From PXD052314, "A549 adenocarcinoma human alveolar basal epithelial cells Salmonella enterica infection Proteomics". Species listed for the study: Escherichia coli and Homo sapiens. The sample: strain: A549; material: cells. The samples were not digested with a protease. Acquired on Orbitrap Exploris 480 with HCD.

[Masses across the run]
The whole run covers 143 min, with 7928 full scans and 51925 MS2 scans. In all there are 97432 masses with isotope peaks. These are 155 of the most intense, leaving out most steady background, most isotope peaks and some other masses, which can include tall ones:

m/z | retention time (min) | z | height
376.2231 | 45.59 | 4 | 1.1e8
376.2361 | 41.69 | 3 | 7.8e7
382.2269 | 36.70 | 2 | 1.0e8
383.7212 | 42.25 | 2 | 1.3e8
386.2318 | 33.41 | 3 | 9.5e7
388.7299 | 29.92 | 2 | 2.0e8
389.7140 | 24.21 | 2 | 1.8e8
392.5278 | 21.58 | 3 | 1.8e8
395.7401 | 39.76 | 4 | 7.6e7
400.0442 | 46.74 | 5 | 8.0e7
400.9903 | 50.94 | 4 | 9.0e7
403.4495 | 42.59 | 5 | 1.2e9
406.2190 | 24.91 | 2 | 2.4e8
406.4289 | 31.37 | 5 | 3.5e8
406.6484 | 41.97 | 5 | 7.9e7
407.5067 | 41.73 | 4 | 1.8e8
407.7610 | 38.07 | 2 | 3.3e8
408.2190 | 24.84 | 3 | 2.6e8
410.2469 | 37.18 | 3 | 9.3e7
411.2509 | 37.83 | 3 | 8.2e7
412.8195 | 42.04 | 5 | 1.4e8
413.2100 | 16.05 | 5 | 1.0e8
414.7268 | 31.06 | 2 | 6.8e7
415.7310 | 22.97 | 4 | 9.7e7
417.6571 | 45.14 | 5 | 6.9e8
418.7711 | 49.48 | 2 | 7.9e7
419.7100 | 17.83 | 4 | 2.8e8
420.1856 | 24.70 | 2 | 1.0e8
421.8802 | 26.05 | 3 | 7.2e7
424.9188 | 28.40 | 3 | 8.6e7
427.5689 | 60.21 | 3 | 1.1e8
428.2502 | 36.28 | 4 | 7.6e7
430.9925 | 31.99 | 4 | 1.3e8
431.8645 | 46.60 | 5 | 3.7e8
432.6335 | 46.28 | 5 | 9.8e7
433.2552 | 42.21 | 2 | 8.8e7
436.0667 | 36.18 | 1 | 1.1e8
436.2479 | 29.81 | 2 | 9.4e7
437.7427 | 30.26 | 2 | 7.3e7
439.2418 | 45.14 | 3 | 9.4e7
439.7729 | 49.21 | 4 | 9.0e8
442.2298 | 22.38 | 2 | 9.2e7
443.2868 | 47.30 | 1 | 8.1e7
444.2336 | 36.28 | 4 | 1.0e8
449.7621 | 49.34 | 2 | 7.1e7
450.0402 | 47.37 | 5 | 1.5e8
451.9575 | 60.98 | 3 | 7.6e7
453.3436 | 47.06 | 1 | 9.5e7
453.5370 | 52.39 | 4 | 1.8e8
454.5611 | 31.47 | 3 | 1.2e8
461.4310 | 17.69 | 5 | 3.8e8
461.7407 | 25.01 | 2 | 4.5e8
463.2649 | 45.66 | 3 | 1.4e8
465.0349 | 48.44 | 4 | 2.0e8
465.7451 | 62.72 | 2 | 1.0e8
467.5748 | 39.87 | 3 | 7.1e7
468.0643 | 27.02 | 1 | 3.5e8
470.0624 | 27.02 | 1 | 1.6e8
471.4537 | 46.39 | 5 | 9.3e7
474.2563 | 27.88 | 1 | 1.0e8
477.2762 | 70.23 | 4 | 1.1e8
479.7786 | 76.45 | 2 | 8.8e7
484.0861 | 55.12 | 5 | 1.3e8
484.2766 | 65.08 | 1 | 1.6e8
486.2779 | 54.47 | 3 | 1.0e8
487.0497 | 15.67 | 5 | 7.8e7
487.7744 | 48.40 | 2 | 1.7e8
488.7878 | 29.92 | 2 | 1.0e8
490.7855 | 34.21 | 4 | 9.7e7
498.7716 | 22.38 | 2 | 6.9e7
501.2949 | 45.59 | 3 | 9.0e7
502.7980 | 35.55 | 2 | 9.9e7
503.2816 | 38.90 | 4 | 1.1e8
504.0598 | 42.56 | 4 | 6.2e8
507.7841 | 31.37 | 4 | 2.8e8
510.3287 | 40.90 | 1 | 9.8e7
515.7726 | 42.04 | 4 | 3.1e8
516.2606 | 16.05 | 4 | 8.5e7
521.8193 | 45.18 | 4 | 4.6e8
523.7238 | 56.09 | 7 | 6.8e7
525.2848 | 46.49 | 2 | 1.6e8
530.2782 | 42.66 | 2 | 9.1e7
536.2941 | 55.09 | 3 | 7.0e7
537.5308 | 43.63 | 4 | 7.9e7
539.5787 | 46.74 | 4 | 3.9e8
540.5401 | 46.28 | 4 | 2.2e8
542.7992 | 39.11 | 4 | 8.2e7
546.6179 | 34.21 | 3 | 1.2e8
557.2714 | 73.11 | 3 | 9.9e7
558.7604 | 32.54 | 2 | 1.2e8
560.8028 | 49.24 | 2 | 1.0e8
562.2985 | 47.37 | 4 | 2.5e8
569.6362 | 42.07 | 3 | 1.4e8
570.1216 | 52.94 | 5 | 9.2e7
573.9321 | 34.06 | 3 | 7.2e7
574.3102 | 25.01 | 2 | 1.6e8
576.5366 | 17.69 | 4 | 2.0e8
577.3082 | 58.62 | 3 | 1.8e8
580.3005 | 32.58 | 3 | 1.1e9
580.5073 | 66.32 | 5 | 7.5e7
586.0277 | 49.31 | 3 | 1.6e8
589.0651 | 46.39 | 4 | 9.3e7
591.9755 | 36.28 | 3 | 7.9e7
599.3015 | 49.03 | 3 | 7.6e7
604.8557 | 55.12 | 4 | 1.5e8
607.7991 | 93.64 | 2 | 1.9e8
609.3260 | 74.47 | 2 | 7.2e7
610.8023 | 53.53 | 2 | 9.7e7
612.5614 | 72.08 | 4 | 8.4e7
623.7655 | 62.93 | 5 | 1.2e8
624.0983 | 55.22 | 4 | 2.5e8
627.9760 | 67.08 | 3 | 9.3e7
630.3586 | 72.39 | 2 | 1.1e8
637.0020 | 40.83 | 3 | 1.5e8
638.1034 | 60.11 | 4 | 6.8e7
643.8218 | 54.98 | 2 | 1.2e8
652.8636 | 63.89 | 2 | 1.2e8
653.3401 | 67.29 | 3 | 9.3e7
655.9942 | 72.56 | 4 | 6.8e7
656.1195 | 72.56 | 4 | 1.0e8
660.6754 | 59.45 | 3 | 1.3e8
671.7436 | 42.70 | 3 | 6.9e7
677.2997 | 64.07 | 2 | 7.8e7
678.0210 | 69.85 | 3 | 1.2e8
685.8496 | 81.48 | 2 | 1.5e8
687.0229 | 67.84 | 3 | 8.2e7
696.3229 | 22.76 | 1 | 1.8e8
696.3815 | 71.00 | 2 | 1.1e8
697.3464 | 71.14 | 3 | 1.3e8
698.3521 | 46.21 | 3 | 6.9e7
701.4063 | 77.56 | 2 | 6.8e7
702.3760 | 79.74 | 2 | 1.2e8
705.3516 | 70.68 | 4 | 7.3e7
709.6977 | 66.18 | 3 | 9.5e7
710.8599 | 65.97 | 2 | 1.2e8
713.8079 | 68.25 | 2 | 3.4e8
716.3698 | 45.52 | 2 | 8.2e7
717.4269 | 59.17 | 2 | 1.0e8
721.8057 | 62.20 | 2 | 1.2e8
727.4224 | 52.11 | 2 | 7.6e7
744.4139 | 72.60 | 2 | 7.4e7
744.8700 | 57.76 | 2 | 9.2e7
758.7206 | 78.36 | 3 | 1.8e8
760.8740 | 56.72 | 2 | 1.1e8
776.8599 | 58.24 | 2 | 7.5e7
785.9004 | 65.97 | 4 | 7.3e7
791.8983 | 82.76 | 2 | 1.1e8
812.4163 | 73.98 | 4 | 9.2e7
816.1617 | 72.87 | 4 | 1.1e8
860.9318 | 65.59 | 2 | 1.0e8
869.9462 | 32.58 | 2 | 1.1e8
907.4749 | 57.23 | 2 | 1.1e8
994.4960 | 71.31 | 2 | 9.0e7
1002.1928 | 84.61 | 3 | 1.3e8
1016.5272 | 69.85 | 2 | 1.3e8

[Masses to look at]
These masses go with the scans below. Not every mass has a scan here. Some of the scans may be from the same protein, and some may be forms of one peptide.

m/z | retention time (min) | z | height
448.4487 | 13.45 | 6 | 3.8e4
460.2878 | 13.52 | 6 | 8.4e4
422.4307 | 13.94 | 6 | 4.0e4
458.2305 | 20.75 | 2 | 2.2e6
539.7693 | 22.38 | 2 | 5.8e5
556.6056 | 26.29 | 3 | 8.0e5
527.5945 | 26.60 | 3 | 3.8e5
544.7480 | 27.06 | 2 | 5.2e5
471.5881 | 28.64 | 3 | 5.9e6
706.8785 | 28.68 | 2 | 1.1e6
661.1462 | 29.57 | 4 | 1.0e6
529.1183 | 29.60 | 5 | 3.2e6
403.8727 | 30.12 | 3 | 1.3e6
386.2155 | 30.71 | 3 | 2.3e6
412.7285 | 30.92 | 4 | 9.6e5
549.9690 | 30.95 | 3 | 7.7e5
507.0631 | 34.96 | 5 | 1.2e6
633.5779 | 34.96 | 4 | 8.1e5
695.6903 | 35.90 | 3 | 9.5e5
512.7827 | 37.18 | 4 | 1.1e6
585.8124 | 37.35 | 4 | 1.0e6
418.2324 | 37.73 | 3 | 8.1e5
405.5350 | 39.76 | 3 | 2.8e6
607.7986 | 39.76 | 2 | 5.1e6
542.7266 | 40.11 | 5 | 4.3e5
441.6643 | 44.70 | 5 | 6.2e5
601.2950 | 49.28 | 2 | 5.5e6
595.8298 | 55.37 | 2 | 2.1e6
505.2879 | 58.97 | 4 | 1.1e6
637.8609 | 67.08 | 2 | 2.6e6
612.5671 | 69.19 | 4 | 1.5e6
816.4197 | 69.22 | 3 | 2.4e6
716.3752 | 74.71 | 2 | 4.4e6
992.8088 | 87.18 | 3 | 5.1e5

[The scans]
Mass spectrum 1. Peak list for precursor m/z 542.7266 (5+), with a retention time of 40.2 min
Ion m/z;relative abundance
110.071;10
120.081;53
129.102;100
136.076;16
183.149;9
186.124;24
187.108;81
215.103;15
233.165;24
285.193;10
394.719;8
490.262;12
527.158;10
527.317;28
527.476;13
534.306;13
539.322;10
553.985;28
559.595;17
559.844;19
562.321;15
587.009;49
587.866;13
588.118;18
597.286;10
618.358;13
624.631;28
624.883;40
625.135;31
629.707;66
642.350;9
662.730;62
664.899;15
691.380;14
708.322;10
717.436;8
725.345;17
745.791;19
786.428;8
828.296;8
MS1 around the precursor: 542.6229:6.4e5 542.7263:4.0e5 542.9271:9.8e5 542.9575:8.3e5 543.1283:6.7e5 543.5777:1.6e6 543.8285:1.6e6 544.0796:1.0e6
What each peak is: y4+ at 490.26, y5+ at 618.36, y12++ at 664.90, y20+++ at 745.79, b2+ at 215.10, a2+ at 187.11, p-NH3^5 at 539.32, F immonium at 120.08
Hits:
- DVFISIKPKPKQPSKSVIVKSVER (confidence 90%)

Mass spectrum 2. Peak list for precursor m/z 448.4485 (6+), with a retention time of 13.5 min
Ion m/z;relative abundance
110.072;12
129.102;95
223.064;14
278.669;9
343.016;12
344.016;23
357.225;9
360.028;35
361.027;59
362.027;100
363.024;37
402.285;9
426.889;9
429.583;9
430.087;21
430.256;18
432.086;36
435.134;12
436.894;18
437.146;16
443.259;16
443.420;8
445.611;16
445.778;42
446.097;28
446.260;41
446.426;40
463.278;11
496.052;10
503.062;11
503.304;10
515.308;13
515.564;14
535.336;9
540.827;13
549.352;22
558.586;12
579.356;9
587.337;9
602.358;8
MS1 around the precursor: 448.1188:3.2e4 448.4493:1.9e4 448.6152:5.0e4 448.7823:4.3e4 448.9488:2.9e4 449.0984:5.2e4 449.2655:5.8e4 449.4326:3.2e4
What each peak is: y3+ at 402.29, y4+ at 549.35, y7++ at 445.78, y8++ at 503.30, b4++ at 278.67, b9++ at 535.34, b9+++ at 357.23, p-NH3^6 at 445.61
Hits:
- RRKDAKSVKIKKNKDNVKFKVR (confidence 90%)

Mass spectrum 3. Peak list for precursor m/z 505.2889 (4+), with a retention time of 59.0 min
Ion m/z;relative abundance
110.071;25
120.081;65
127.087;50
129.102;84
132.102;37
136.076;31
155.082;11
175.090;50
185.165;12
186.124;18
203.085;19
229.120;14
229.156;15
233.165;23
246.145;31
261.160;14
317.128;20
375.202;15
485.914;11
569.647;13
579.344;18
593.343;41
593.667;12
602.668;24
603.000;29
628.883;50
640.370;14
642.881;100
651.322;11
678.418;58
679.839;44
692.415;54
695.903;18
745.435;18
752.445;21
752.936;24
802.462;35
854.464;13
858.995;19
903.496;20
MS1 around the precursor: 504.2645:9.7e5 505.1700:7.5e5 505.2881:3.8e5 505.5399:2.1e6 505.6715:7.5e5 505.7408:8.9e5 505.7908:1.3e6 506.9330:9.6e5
What each peak is: y1+ at 132.10, y2+ at 229.16, b7+ at 678.42, b13++ at 745.44, b14++ at 802.46
Hits:
- AAGKPRPTVRWLRNGEPL (confidence 30%)
- anything else (confidence 70%)

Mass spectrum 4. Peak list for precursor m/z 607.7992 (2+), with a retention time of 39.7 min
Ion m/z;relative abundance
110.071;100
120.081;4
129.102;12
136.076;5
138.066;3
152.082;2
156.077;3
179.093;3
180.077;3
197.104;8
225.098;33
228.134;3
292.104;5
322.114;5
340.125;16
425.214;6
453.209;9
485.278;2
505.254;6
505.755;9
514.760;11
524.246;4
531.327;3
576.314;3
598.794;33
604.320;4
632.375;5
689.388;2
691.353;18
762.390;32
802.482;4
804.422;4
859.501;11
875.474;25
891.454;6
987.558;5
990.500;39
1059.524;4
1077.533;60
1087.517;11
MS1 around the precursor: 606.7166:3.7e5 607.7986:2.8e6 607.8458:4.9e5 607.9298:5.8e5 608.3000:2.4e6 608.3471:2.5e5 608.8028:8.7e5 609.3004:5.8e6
What each peak is: y4+ at 505.25, y5+ at 604.32, y6+ at 691.35, y7+ at 762.39, y8+ at 875.47, y9+ at 990.50, y10+ at 1077.53, b2+ at 225.10, b3+ at 340.13, b4+ at 453.21, b5+ at 524.25, b10++ at 505.76, y10-H2O+ at 1059.52, b3-H2O+ at 322.11, a2+ at 197.10, a4+ at 425.21, p-H2O++ at 598.79, H immonium at 110.07
Hits:
- HSDIASVSGRW (confidence 99%)

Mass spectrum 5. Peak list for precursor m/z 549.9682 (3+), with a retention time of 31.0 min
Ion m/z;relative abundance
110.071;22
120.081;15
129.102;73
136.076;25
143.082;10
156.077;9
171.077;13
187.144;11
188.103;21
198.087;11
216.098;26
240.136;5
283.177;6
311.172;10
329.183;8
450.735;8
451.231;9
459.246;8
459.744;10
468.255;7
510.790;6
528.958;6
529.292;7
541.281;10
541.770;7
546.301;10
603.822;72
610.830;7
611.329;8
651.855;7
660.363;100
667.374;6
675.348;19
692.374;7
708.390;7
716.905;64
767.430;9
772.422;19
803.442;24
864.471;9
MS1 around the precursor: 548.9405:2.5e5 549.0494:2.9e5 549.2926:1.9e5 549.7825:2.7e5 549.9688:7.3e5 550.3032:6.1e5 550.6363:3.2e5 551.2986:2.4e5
What each peak is: y7+ at 864.47, y8++ at 510.79, y10++ at 603.82, y11++ at 660.36, y12++ at 716.91, b2+ at 216.10, b3+ at 329.18, y11-NH3++ at 651.86, y12-NH3++ at 708.39, b2-H2O+ at 198.09, b3-H2O+ at 311.17, b10-NH3++ at 546.30, a2+ at 188.10, H immonium at 110.07
Hits:
- NTLLGERPVQHREV (confidence 90%)

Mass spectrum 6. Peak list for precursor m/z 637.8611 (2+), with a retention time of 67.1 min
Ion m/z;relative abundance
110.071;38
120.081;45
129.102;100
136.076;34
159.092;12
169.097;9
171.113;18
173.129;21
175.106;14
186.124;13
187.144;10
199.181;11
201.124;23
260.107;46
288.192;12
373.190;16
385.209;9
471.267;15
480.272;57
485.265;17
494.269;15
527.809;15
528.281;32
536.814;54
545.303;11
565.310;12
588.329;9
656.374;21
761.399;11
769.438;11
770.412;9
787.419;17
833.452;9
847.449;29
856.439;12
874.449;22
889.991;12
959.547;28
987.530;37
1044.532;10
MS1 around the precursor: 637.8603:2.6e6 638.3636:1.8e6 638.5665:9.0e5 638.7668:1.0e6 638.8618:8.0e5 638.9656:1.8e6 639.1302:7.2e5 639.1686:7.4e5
What each peak is: y2+ at 175.11, y3+ at 288.19, b4+ at 528.28, b5+ at 656.37, b6+ at 787.42, b7+ at 874.45, b8+ at 987.53, b8++ at 494.27, b6-H2O++ at 385.21, b7-H2O+ at 856.44, b8-H2O++ at 485.27
Hits:
- [+42.0106]-SRIEKMSILGV (confidence 99%)

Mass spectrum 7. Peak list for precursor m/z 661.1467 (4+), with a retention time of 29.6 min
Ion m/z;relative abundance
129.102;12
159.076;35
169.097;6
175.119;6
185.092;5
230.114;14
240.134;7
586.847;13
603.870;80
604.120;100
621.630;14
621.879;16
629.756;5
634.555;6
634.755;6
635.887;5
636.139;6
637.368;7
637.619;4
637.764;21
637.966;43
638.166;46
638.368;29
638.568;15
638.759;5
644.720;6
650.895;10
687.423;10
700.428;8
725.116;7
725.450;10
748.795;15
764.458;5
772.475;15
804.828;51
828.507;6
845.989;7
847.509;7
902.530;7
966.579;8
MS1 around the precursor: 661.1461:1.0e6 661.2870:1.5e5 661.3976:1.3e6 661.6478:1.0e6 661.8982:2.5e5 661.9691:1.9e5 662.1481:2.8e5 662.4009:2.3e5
What each peak is: y1+ at 175.12, y10++ at 586.85, y11++ at 650.90, y12++ at 700.43, y13++ at 764.46, y14++ at 845.99, y15++ at 902.53, y16++ at 966.58, y16+++ at 644.72, y17+++ at 687.42, y18+++ at 725.12, y19+++ at 748.80, y20+++ at 772.48, y21+++ at 804.83, y21++++ at 603.87, y22+++ at 828.51, y22++++ at 621.63, y23+++ at 847.51, y23++++ at 635.89, b2+ at 159.08, b3+ at 230.11, APA internal at 240.13, y21++++ isotope at 604.12, y22++++ isotope at 621.88, y23++++ isotope at 636.14, y18+++ isotope at 725.45
Hits:
- TGAPAAIKKLYQVKGKKNIRATER (confidence 99%)

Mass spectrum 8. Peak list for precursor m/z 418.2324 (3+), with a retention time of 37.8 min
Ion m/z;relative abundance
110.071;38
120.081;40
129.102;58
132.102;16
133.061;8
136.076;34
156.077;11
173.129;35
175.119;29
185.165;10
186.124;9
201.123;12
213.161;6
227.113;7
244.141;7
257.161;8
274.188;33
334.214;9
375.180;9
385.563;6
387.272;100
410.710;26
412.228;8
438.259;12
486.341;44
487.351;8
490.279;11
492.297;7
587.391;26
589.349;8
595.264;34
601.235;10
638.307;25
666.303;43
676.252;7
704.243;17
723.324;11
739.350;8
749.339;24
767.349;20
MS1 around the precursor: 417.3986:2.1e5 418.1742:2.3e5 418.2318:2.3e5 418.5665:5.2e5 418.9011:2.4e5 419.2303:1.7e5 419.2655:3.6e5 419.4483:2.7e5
What each peak is: y1+ at 175.12, y2+ at 274.19, y3+ at 387.27, y4+ at 486.34, y5+ at 587.39, b2+ at 244.14, b3+ at 375.18, b5+ at 595.26, b6+ at 666.30, b7+ at 767.35, y2-NH3+ at 257.16, b2-NH3+ at 227.11, b7-H2O+ at 749.34, a6+ at 638.31, p-H2O+++ at 412.23, TV-CO internal at 173.13, VI-CO internal at 185.17, TV internal at 201.12, VI internal at 213.16, Y immonium at 136.08
Hits:
- SRMYGATVIVR (confidence 99%)

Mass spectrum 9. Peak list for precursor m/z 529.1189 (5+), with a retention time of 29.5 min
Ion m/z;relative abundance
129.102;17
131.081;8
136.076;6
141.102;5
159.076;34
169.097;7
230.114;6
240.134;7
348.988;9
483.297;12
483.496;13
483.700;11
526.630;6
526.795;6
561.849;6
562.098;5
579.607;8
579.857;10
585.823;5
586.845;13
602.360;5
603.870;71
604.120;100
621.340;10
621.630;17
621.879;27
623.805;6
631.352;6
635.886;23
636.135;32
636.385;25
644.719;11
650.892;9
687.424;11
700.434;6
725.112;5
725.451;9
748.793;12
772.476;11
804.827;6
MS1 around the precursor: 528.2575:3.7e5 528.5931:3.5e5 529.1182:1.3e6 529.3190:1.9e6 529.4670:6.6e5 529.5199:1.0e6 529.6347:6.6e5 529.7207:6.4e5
Same neutral mass as scan 7, in a different charge state and at about the same time. Recurring here: scan 7's y11++, y12++, y16+++, y17+++, y18+++, y19+++, y20+++ and y21+++.
What each peak is: y10++ at 586.85, y11++ at 650.89, y12++ at 700.43, y16+++ at 644.72, y17+++ at 687.42, y18+++ at 725.11, y19+++ at 748.79, y20+++ at 772.48, y21+++ at 804.83, y21^5 at 483.30, b2+ at 159.08, b3+ at 230.11, a2+ at 131.08, APA internal at 240.13, Y immonium at 136.08, y21^5 isotope at 483.50, y21^5 2nd isotope at 483.70, y18+++ isotope at 725.45
Hits:
- TGAPAAIKKLYQVKGKKNIRATER (confidence 90%)

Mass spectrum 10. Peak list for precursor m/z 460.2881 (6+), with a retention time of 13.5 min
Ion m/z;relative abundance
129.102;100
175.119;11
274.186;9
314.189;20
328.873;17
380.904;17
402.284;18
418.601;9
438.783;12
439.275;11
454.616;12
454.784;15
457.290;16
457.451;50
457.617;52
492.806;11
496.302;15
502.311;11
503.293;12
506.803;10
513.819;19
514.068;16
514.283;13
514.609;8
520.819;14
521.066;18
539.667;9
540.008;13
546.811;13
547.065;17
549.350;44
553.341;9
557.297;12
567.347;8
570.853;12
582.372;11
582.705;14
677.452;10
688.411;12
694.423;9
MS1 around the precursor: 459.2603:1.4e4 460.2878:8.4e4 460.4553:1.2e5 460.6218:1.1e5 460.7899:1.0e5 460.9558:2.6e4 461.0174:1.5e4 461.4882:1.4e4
Compared with scan 2, this peptide measures about 71.04 Da heavier. The peaks in common include that scan's y3+, y4+ and y8++. Shifted by that mass, divided by the ion's charge: scan 2's b4++ to 314.19 (b5++ here), b9++ to 570.85 (b10++ here), b9+++ to 380.90 (b10+++ here).
What each peak is: y1+ at 175.12, y2+ at 274.19, y3+ at 402.28, y4+ at 549.35, y5+ at 677.45, y8++ at 503.29, y9++ at 567.35, y11++ at 688.41, y13+++ at 539.67, y14+++ at 582.37, b5++ at 314.19, b9++ at 506.80, b10++ at 570.85, b10+++ at 380.90, b11+++ at 418.60, p-H2O^6 at 457.29, p-NH3^6 at 457.45, p-NH3^6 isotope at 457.62, y14+++ isotope at 582.71
Hits:
- ARRKDAKSVKIKKNKDNVKFKVR (confidence 99%)

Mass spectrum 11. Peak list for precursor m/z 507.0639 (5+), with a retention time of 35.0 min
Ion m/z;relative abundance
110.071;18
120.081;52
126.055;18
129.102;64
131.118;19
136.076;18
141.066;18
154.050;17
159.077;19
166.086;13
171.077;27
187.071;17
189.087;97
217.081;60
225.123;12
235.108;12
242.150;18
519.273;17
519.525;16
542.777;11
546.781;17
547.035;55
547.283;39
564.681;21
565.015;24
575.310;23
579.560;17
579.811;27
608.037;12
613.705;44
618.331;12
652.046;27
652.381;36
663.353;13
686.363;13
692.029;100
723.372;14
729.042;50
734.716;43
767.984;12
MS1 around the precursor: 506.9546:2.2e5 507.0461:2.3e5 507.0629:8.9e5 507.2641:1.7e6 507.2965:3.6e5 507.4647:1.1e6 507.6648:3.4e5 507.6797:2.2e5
What each peak is: y1+ at 166.09, y17+++ at 692.03, y18+++ at 734.72, b2+ at 217.08, y9-NH3++ at 519.27, a2+ at 189.09, F immonium at 120.08, Y immonium at 136.08
Hits:
- SELQSQVRYKEEFEKNKGKGF (confidence 60%)
- anything else (confidence 40%)

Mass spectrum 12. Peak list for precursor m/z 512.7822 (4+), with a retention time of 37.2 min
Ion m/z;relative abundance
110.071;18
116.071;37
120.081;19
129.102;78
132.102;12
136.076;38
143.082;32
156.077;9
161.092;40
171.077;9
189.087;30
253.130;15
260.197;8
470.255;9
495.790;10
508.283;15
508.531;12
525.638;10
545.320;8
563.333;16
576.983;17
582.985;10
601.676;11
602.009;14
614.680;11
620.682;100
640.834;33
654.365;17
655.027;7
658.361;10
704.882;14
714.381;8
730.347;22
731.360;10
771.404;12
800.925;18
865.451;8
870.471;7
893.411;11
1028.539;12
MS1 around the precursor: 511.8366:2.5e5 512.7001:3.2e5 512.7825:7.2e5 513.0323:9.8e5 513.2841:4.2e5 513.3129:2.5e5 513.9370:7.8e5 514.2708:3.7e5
What each peak is: y1+ at 132.10, y2+ at 260.20, y10++ at 495.79, y11++ at 545.32, y15+++ at 525.64, y16+++ at 563.33, y17+++ at 601.68, y18+++ at 620.68, y19+++ at 654.37, b2+ at 189.09, b2-H2O+ at 171.08, a2+ at 161.09, p-H2O++++ at 508.28, p-NH3++++ at 508.53, y17+++ isotope at 602.01
Hits:
- STGDLLRSEVSSGSARGKKL (confidence 90%)

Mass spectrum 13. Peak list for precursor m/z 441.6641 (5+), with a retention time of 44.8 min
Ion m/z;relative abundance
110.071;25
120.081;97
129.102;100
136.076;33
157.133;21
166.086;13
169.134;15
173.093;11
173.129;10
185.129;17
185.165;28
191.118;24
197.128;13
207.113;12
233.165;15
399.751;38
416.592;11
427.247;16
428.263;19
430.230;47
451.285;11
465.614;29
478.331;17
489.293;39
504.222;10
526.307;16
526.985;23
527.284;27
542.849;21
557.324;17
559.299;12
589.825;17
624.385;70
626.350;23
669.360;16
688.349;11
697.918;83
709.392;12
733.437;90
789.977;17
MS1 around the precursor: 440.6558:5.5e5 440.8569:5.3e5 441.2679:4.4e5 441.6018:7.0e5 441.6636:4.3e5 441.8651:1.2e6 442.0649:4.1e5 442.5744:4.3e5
What each peak is: y8++ at 478.33, y9++ at 542.85, y10++ at 624.39, y10+++ at 416.59, y11++ at 697.92, y11+++ at 465.61, y12++ at 733.44, y12+++ at 489.29, y13++ at 789.98, y13+++ at 526.99, b4+ at 430.23, b5+ at 527.28, b6+ at 626.35, IA-CO internal at 157.13, PV-CO internal at 169.13, AT internal at 173.09, IA internal at 185.13, PV internal at 197.13, F immonium at 120.08, Y immonium at 136.08
Hits:
- KATEPVIAFYEKRGIVRKV (confidence 90%)

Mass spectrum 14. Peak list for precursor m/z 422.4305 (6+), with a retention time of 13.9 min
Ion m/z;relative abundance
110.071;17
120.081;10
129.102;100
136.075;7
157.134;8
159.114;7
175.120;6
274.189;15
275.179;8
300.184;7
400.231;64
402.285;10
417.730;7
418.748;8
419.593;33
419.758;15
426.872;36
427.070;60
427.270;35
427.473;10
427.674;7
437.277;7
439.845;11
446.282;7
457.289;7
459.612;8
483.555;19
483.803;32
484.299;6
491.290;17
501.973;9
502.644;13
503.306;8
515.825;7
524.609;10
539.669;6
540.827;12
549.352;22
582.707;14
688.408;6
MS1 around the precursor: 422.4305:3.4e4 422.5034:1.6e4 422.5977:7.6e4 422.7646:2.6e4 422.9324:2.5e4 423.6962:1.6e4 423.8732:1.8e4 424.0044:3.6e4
Compared with scan 2, this peptide measures about 156.11 Da lighter. The peaks in common include scan 2's y3+ and y4+. Shifted by that mass, divided by the ion's charge: that scan's b9++ to 457.29 (b8++ here).
What each peak is: y1+ at 175.12, y2+ at 274.19, y3+ at 402.29, y4+ at 549.35, y4++ at 275.18, y11++ at 688.41, y12+++ at 501.97, y13+++ at 539.67, b3+ at 400.23, b5++ at 300.18, b8++ at 457.29, y7-NH3++ at 437.28, p-NH3^6 at 419.59, F immonium at 120.08, p-NH3^6 isotope at 419.76
Hits:
- RKDAKSVKIKKNKDNVKFKVR (confidence 90%)

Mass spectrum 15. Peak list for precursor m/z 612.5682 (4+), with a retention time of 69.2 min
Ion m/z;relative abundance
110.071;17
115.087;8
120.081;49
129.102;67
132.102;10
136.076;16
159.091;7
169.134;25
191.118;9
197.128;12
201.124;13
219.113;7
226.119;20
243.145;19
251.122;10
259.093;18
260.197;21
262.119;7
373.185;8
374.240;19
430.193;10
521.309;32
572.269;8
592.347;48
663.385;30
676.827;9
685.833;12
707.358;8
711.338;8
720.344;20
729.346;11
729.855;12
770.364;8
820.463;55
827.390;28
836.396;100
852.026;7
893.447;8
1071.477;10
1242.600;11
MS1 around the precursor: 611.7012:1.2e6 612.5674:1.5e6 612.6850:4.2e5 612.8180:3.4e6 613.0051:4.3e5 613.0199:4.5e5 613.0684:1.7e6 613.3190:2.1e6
What each peak is: y1+ at 132.10, y2+ at 260.20, y3+ at 374.24, y4+ at 521.31, y5+ at 592.35, y6+ at 663.39, b2+ at 259.09, b9++ at 572.27, b10+ at 1242.60, b11++ at 685.83, b12++ at 729.35, b14++ at 836.40, b11-H2O++ at 676.83, b12-H2O++ at 720.34, b13-NH3++ at 770.36, b14-H2O++ at 827.39, AF-CO internal at 191.12, AF internal at 219.11, NK internal at 243.15, FN internal at 262.12, QSVD internal at 430.19, H immonium at 110.07, F immonium at 120.08
Hits:
- EEITKFEEHVQSVDIAAFNKI (confidence 99%)

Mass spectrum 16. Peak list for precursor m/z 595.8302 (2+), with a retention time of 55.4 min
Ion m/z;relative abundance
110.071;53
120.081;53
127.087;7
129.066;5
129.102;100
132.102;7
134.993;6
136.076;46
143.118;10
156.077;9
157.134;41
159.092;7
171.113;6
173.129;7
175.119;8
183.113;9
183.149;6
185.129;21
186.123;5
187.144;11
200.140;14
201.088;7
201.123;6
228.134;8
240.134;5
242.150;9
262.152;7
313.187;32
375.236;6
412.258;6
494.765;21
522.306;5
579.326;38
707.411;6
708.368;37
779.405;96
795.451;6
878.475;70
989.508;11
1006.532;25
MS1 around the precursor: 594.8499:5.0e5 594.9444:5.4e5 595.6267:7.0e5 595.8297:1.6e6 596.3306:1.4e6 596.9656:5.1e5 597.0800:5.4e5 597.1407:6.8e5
What each peak is: y1+ at 175.12, y2+ at 262.15, y3+ at 375.24, y4+ at 522.31, y5+ at 579.33, y6+ at 708.37, y7+ at 779.41, y8+ at 878.48, y9+ at 1006.53, b2+ at 185.13, b3+ at 313.19, b4+ at 412.26, y9-NH3+ at 989.51, y9-H2O++ at 494.77, a2+ at 157.13, VA-CO internal at 143.12, VA internal at 171.11, IS-CO internal at 173.13, IS-H2O internal at 183.11, QV-CO internal at 200.14, AE internal at 201.09, IS internal at 201.12, QV internal at 228.13, LQ internal at 242.15, F immonium at 120.08
Hits:
- ALQVAEGFISR (confidence 99%)

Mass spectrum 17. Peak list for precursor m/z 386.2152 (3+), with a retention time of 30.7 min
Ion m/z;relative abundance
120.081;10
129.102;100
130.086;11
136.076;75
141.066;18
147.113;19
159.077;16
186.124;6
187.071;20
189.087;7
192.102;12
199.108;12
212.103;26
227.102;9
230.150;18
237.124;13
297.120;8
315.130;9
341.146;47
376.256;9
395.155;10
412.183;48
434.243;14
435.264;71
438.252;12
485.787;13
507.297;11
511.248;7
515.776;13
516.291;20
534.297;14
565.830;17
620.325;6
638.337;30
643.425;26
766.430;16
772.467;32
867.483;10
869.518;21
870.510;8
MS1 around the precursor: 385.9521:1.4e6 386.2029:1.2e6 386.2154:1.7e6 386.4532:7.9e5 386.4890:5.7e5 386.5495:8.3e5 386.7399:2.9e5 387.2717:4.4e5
What each peak is: y1+ at 147.11, y5+ at 643.43, y6+ at 772.47, y7+ at 869.52, y7++ at 435.26, y8++ at 485.79, b2+ at 187.07, y1-H2O+ at 129.10, y1-NH3+ at 130.09, y9-H2O++ at 534.30, a2+ at 159.08
Hits:
- ADTPENLRLK (confidence 99%)
Likely also present: PNEAVYTKMMTKK, charge 4, m/z 385.95; its peaks: b2+ at 212.10, b3+ at 341.15, y3+ at 376.26, b4+ at 412.18, y4+ at 507.30, b5+ at 511.25, y5+ at 638.34, y6+ at 766.43, y7+ at 867.48

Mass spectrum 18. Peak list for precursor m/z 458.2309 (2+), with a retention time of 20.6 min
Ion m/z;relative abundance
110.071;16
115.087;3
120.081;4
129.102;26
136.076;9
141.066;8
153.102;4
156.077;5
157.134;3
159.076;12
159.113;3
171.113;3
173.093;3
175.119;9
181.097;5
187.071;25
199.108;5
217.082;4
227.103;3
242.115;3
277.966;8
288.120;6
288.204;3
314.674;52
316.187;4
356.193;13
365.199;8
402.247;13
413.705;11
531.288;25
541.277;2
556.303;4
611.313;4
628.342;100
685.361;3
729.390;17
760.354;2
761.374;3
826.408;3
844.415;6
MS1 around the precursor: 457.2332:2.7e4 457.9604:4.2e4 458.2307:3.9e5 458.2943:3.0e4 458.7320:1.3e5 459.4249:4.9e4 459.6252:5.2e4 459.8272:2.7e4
Compared with scan 17, the neutral mass is about 241.18 Da lighter. The peaks in common include that scan's b2+. Moved by the same mass, divided by the ion's charge: scan 17's y5+ to 402.25 (y3+ here), y6+ to 531.29 (y4+ here), y7+ to 628.34 (y5+ here), y7++ to 314.67 (y5++ here), y8++ to 365.20 (y6++ here).
What each peak is: y1+ at 175.12, y2+ at 288.20, y3+ at 402.25, y4+ at 531.29, y5+ at 628.34, y5++ at 314.67, y6+ at 729.39, y6++ at 365.20, y7+ at 844.42, b2+ at 187.07, b3+ at 288.12, y5-NH3+ at 611.31, y6-H2O++ at 356.19, y7-H2O+ at 826.41, y7-H2O++ at 413.71, a2+ at 159.08, TP-CO internal at 171.11, TP-H2O internal at 181.10, TP internal at 199.11, DT internal at 217.08, PE internal at 227.10
Hits:
- ADTPENLR (confidence 99%)

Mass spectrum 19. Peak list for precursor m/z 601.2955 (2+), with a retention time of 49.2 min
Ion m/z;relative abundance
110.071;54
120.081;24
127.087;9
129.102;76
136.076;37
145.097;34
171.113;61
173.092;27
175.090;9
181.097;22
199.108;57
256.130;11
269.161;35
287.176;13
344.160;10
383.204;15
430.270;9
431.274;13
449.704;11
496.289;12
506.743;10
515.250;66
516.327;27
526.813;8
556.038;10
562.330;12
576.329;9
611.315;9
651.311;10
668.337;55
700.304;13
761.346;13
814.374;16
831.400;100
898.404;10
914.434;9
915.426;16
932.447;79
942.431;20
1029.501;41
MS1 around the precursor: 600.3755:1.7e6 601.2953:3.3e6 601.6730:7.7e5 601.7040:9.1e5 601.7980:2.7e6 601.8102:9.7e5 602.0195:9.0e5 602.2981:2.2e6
What each peak is: none made
Hits: unknown

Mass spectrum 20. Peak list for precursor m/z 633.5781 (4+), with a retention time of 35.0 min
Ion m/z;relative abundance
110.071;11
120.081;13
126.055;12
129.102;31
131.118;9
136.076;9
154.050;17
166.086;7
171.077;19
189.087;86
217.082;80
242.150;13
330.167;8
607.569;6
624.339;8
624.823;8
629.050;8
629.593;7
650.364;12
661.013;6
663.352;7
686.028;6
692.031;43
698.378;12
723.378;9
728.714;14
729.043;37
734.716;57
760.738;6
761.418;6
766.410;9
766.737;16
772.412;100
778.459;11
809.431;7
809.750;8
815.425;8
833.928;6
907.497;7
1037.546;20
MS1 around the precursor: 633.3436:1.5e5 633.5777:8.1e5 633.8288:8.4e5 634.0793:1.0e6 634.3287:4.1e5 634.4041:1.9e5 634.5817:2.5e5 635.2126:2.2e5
What each peak is: y1+ at 166.09, y6+ at 650.36, y7+ at 778.46, y8+ at 907.50, y17++ at 1037.55, y17+++ at 692.03, y18+++ at 734.72, y19+++ at 772.41, y20+++ at 815.43, b2+ at 217.08, b3+ at 330.17, a2+ at 189.09, LQ internal at 242.15, F immonium at 120.08, Y immonium at 136.08
Hits:
- SELQSQVRYKEEFEKNKGKGF (confidence 90%)

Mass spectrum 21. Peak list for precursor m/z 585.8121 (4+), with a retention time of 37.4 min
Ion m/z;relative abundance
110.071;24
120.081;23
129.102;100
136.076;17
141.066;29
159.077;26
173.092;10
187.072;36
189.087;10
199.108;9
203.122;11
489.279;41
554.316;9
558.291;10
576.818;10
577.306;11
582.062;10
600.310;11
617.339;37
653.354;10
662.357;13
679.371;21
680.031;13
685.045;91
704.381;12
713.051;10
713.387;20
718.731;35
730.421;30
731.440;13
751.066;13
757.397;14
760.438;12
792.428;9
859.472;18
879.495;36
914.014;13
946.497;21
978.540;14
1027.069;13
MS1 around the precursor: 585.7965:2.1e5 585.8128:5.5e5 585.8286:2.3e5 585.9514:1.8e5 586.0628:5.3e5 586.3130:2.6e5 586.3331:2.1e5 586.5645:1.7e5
What each peak is: y4+ at 489.28, y5+ at 617.34, y6+ at 730.42, y7+ at 859.47, y8+ at 946.50, y15++ at 914.01, y16++ at 978.54, y17++ at 1027.07, y17+++ at 685.05, y18+++ at 718.73, b2+ at 187.07, y5-NH3+ at 600.31, y6-NH3+ at 713.39, a2+ at 159.08, TP internal at 199.11
Hits:
- ADTPENLRLKQQSELQSQVR (confidence 90%)

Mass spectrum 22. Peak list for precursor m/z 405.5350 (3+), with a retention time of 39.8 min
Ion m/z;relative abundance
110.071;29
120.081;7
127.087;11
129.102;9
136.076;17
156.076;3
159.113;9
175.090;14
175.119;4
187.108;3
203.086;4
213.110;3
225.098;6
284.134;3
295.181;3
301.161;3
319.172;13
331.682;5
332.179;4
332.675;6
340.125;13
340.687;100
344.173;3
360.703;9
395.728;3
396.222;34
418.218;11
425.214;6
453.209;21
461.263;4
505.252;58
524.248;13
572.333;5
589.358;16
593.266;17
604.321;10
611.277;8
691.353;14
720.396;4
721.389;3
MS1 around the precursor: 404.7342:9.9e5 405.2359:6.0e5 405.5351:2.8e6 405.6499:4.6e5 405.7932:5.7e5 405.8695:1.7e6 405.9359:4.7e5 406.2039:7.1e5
Same neutral mass as scan 4, at another charge and at about the same time. Shared peaks include that scan's b2+, b3+, b4+, b5+, y4+, y5+ and y6+.
What each peak is: y3+ at 418.22, y4+ at 505.25, y5+ at 604.32, y6+ at 691.35, b2+ at 225.10, b3+ at 340.13, b4+ at 453.21, b5+ at 524.25, b6+ at 611.28, y2-NH3+ at 344.17, b6-H2O+ at 593.27, a4+ at 425.21, SGR internal at 301.16, H immonium at 110.07
Hits:
- HSDIASVSGRW (confidence 99%)

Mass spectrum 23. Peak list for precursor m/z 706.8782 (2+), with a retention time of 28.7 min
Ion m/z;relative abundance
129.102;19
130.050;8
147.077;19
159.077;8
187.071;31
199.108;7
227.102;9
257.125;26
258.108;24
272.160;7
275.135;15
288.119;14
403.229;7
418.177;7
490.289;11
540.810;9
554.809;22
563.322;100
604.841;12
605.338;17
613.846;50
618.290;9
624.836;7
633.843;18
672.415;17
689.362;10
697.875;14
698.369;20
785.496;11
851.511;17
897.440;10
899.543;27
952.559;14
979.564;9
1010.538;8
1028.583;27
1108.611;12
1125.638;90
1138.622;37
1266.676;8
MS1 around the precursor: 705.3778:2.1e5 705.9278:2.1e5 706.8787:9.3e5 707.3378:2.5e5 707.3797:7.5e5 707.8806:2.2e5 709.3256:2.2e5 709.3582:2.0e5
Relative to scan 17, this peptide measures about 256.12 Da heavier. The peaks in common include that scan's b2+. Moved by the same mass, divided by the ion's charge: that scan's y1+ to 403.23 (y3+ here), y5+ to 899.54 (y7+ here), y6+ to 1028.58 (y8+ here), y7+ to 1125.64 (y9+ here), y7++ to 563.32 (y9++ here).
What each peak is: y1+ at 147.08, y2+ at 275.14, y3+ at 403.23, y5+ at 672.42, y6+ at 785.50, y7+ at 899.54, y8+ at 1028.58, y9+ at 1125.64, y9++ at 563.32, y10++ at 613.85, b2+ at 187.07, b3+ at 288.12, b8+ at 897.44, b10+ at 1138.62, b11+ at 1266.68, b11++ at 633.84, y1-NH3+ at 130.05, y2-H2O+ at 257.13, y2-NH3+ at 258.11, y9-NH3+ at 1108.61, y9-NH3++ at 554.81, y10-H2O++ at 604.84, y10-NH3++ at 605.34, b11-H2O++ at 624.84, a2+ at 159.08, p-H2O++ at 697.88, p-NH3++ at 698.37, TP internal at 199.11, PE internal at 227.10
Hits:
- ADTPENLRLKQQ (confidence 99%)

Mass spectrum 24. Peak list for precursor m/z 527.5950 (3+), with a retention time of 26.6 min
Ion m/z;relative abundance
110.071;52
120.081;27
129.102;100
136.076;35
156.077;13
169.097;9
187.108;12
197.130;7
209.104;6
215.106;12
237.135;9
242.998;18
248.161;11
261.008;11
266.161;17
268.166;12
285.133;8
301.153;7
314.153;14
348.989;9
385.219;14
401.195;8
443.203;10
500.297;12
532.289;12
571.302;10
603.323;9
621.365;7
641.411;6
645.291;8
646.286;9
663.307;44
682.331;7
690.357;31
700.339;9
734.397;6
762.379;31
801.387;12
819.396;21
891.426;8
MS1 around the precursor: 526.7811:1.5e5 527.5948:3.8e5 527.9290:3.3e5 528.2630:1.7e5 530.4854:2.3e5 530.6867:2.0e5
What each peak is: y2+ at 248.16, y3+ at 385.22, y4+ at 532.29, y5+ at 603.32, y6+ at 690.36, y7+ at 819.40, b6+ at 663.31, b7+ at 762.38, b8+ at 891.43, y7-H2O+ at 801.39, y7-H2O++ at 401.20, b6-H2O+ at 645.29, b6-NH3+ at 646.29, HK internal at 266.16, FH internal at 285.13, SAFH internal at 443.20, H immonium at 110.07, F immonium at 120.08, Y immonium at 136.08
Hits:
- KYQEGGVESAFHKT (confidence 99%)

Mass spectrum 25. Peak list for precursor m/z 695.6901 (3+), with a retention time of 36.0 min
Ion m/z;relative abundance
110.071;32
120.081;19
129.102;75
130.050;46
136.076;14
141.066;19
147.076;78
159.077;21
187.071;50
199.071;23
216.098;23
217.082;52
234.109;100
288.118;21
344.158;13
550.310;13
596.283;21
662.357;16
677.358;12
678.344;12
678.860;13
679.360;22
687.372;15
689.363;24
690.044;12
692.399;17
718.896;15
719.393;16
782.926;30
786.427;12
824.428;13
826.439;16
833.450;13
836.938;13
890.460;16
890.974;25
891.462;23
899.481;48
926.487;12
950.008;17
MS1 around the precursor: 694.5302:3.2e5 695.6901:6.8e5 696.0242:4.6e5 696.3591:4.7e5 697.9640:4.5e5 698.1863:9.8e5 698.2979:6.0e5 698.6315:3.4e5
Relative to scan 21, this peptide measures about 255.17 Da lighter. Shared peaks include that scan's b2+. Shifted by that mass, divided by the ion's charge: scan 21's y4+ to 234.11 (y2+ here), y15++ to 786.43 (y13++ here), y17++ to 899.48 (y15++ here).
What each peak is: y1+ at 147.08, y2+ at 234.11, y13++ at 786.43, y15++ at 899.48, y16++ at 950.01, b2+ at 187.07, b3+ at 288.12, b16++ at 926.49, y1-NH3+ at 130.05, y2-H2O+ at 216.10, y2-NH3+ at 217.08, y3-H2O+ at 344.16, y15-H2O++ at 890.46, y15-NH3++ at 890.97, b12-NH3++ at 689.36, a2+ at 159.08
Hits:
- ADTPENLRLKQQSELQSQ (confidence 90%)

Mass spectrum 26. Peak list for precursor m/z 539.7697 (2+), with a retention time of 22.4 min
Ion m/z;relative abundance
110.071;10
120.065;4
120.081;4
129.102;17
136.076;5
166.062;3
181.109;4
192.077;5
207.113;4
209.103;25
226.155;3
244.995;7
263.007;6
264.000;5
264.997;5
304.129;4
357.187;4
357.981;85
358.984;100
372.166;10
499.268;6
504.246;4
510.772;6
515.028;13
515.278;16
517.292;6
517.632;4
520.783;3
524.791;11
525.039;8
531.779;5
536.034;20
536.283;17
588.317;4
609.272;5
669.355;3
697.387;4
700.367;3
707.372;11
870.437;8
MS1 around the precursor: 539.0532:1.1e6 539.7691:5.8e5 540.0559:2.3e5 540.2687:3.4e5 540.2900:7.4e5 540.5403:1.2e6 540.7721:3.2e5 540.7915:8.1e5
What each peak is: y1+ at 120.07, y6+ at 707.37, y7+ at 870.44, y8++ at 504.25, b2+ at 209.10, b3+ at 372.17, a2+ at 181.11, H immonium at 110.07, F immonium at 120.08, Y immonium at 136.08
Hits:
- AHYPKQSFT (confidence 99%)

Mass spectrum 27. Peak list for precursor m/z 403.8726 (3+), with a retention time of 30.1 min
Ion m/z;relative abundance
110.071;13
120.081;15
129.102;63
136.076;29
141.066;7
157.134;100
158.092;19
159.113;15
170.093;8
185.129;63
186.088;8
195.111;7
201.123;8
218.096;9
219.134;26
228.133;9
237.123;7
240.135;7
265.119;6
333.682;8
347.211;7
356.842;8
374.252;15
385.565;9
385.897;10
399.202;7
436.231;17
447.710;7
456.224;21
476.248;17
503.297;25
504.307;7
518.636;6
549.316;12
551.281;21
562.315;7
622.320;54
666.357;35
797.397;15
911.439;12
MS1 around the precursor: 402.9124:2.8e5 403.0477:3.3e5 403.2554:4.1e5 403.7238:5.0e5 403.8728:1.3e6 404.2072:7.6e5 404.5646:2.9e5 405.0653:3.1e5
What each peak is: y3+ at 374.25, y4+ at 503.30, y5+ at 666.36, y5++ at 333.68, y6+ at 797.40, y6++ at 399.20, y7+ at 911.44, y7++ at 456.22, b2+ at 186.09, y1-H2O+ at 129.10, y7-NH3++ at 447.71, a2+ at 158.09, Y immonium at 136.08
Hits:
- NALNMYEARK (confidence 99%)

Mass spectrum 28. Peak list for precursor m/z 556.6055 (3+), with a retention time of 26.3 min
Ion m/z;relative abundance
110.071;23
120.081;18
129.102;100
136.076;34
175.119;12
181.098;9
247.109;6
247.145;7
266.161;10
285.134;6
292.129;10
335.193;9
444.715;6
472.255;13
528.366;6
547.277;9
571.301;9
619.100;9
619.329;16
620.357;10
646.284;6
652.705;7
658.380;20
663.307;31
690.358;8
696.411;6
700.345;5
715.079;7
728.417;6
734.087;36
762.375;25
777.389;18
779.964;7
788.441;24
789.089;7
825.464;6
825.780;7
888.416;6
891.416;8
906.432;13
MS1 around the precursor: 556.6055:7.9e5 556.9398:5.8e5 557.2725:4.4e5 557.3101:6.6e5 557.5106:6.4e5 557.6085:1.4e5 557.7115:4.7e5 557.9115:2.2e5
Relative to scan 24, this peptide measures about 87.03 Da heavier. Shared peaks include scan 24's b6+, b7+ and b8+. Shifted by that mass: that scan's y2+ to 335.19 (y3+ here), y3+ to 472.26 (y4+ here), y4+ to 619.33 (y5+ here), y5+ to 690.36 (y6+ here), y6+ to 777.39 (y7+ here).
What each peak is: y3+ at 335.19, y4+ at 472.26, y5+ at 619.33, y6+ at 690.36, y7+ at 777.39, y8+ at 906.43, b6+ at 663.31, b7+ at 762.38, b8+ at 891.42, y8-H2O+ at 888.42, y8-H2O++ at 444.72, b6-NH3+ at 646.28, HK internal at 266.16, FH internal at 285.13, YQ internal at 292.13, H immonium at 110.07, F immonium at 120.08, Y immonium at 136.08
Hits:
- KYQEGGVESAFHKTS (confidence 99%)

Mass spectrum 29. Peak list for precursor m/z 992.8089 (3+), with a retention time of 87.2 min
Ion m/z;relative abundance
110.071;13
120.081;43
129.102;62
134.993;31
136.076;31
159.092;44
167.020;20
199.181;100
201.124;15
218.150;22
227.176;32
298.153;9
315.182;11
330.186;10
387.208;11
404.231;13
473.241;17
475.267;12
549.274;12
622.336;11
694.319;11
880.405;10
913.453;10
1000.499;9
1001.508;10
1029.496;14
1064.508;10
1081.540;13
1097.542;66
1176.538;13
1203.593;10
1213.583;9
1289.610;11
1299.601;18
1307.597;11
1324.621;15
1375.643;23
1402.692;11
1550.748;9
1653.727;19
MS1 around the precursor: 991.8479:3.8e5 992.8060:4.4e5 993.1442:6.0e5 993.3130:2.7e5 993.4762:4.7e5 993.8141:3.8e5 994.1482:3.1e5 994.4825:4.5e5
What each peak is: none made
Hits: no reliable match

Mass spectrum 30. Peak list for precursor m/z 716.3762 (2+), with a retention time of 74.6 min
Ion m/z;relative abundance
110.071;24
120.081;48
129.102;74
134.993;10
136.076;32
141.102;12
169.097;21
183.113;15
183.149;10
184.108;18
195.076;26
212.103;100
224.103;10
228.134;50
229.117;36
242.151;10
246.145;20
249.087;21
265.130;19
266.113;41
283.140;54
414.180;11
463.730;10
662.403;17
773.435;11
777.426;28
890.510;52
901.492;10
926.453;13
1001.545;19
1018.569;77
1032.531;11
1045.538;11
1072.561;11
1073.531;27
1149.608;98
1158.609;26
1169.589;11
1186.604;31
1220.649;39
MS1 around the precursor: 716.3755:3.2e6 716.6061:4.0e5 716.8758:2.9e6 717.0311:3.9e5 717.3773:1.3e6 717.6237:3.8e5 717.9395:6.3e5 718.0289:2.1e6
What each peak is: y2+ at 246.15, y5+ at 662.40, y6+ at 777.43, y7+ at 890.51, y8+ at 1018.57, y9+ at 1149.61, y10+ at 1220.65, b2+ at 212.10, b3+ at 283.14, b4+ at 414.18, b8+ at 926.45, b8++ at 463.73, b10+ at 1186.60, y2-H2O+ at 228.13, y2-NH3+ at 229.12, y8-NH3+ at 1001.55, b2-NH3+ at 195.08, b3-H2O+ at 265.13, b3-NH3+ at 266.11, a2+ at 184.11, a10+ at 1158.61, PA-CO internal at 141.10, PA internal at 169.10, QL internal at 242.15, F immonium at 120.08
Hits:
- NPAMQLDRFIQV (confidence 99%)

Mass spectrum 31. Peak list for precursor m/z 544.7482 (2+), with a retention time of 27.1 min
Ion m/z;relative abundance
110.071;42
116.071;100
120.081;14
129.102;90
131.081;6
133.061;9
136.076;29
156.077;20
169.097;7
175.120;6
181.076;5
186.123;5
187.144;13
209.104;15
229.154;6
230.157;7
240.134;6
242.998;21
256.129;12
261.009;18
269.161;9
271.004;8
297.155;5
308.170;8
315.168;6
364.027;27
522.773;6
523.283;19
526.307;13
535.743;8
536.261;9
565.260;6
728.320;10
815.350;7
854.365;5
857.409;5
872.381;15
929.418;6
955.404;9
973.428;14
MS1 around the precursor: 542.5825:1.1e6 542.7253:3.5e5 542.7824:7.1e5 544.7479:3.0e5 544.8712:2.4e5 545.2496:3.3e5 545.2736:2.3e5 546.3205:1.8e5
What each peak is: y1+ at 116.07, b3+ at 315.17, b5+ at 565.26, b6+ at 728.32, b7+ at 815.35, b8+ at 872.38, b9+ at 973.43, y3-H2O+ at 256.13, b3-H2O+ at 297.16, b8-H2O+ at 854.37, b9-H2O+ at 955.40, p-H2O++ at 535.74, Y immonium at 136.08
Hits:
- KADYSYSGTP (confidence 99%)

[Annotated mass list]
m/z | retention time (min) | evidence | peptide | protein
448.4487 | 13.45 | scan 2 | RRKDAKSVKIKKNKDNVKFKVR | RPL38
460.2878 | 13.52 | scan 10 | ARRKDAKSVKIKKNKDNVKFKVR | RPL38
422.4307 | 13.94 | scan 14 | RKDAKSVKIKKNKDNVKFKVR | RPL38
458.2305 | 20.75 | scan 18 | ADTPENLR | LASP1
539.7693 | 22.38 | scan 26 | AHYPKQSFT | LASP1
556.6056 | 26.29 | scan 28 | KYQEGGVESAFHKTS | CAPG
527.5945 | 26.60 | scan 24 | KYQEGGVESAFHKT | CAPG
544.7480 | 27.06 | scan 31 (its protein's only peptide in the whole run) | KADYSYSGTP | UNC119 (rests on one peptide)
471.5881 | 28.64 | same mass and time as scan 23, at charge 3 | ADTPENLRLKQQ | LASP1
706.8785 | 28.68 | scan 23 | ADTPENLRLKQQ | LASP1
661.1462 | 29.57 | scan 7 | TGAPAAIKKLYQVKGKKNIRATER | CAPG
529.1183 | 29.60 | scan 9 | TGAPAAIKKLYQVKGKKNIRATER | CAPG
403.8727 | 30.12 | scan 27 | NALNMYEARK | BICC1
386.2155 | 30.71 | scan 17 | ADTPENLRLK | LASP1
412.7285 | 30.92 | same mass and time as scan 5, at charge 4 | NTLLGERPVQHREV | CAPG
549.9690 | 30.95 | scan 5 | NTLLGERPVQHREV | CAPG
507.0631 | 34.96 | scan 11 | SELQSQVRYKEEFEKNKGKGF (uncertain) | LASP1, if the peptide is right
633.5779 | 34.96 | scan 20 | SELQSQVRYKEEFEKNKGKGF | LASP1
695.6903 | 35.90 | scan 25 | ADTPENLRLKQQSELQSQ | LASP1
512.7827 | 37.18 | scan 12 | STGDLLRSEVSSGSARGKKL | AK1
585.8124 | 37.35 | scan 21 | ADTPENLRLKQQSELQSQVR | LASP1
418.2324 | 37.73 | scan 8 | SRMYGATVIVR | BICC1
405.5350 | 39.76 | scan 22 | HSDIASVSGRW | BICC1
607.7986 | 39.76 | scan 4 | HSDIASVSGRW | BICC1
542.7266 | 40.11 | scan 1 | DVFISIKPKPKQPSKSVIVKSVER | BICC1
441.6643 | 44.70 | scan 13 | KATEPVIAFYEKRGIVRKV | AK1
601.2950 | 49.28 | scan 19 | unassigned | -
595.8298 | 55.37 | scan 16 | ALQVAEGFISR | CAPG
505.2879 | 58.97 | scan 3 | AAGKPRPTVRWLRNGEPL (only a guess) | -
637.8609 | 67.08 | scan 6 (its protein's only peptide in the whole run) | [+42.0106]-SRIEKMSILGV | RAD50 (rests on one peptide)
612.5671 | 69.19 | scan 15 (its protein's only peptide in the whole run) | EEITKFEEHVQSVDIAAFNKI | EEF1D (rests on one peptide)
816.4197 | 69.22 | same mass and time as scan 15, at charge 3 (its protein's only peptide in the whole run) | EEITKFEEHVQSVDIAAFNKI | EEF1D (rests on one peptide)
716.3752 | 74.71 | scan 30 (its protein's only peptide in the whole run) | NPAMQLDRFIQV | PEF1 (rests on one peptide)
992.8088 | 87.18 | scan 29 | unassigned | -

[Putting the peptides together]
- Scans 1, 4, 8, 22 and 27: 4 peptides of Protein bicaudal C homolog 1 (BICC1, Q9H694). These scans cover residues 245-255, 379-412 and 964-974 of its 974 residues.
- Scans 2, 10 and 14: 3 peptides of Large ribosomal subunit protein eL38 (RPL38, P63173). These scans cover residues 15-37 of its 70 residues.
- Scans 5, 7, 9, 16, 24 and 28: 5 peptides of Macrophage-capping protein (CAPG, P40121). These scans cover residues 85-98, 115-153 and 309-319 of its 348 residues.
- Scans 12 and 13: 2 peptides of Adenylate kinase isoenzyme 1 (AK1, P00568). These scans cover residues 38-57 and 155-173 of its 194 residues.
- Scans 17, 18, 20, 21, 23, 25 and 26: 7 peptides of LIM and SH3 domain protein 1 (LASP1, Q14847). These scans cover residues 55-63 and 66-98 of its 261 residues. Scan 11 may belong here too.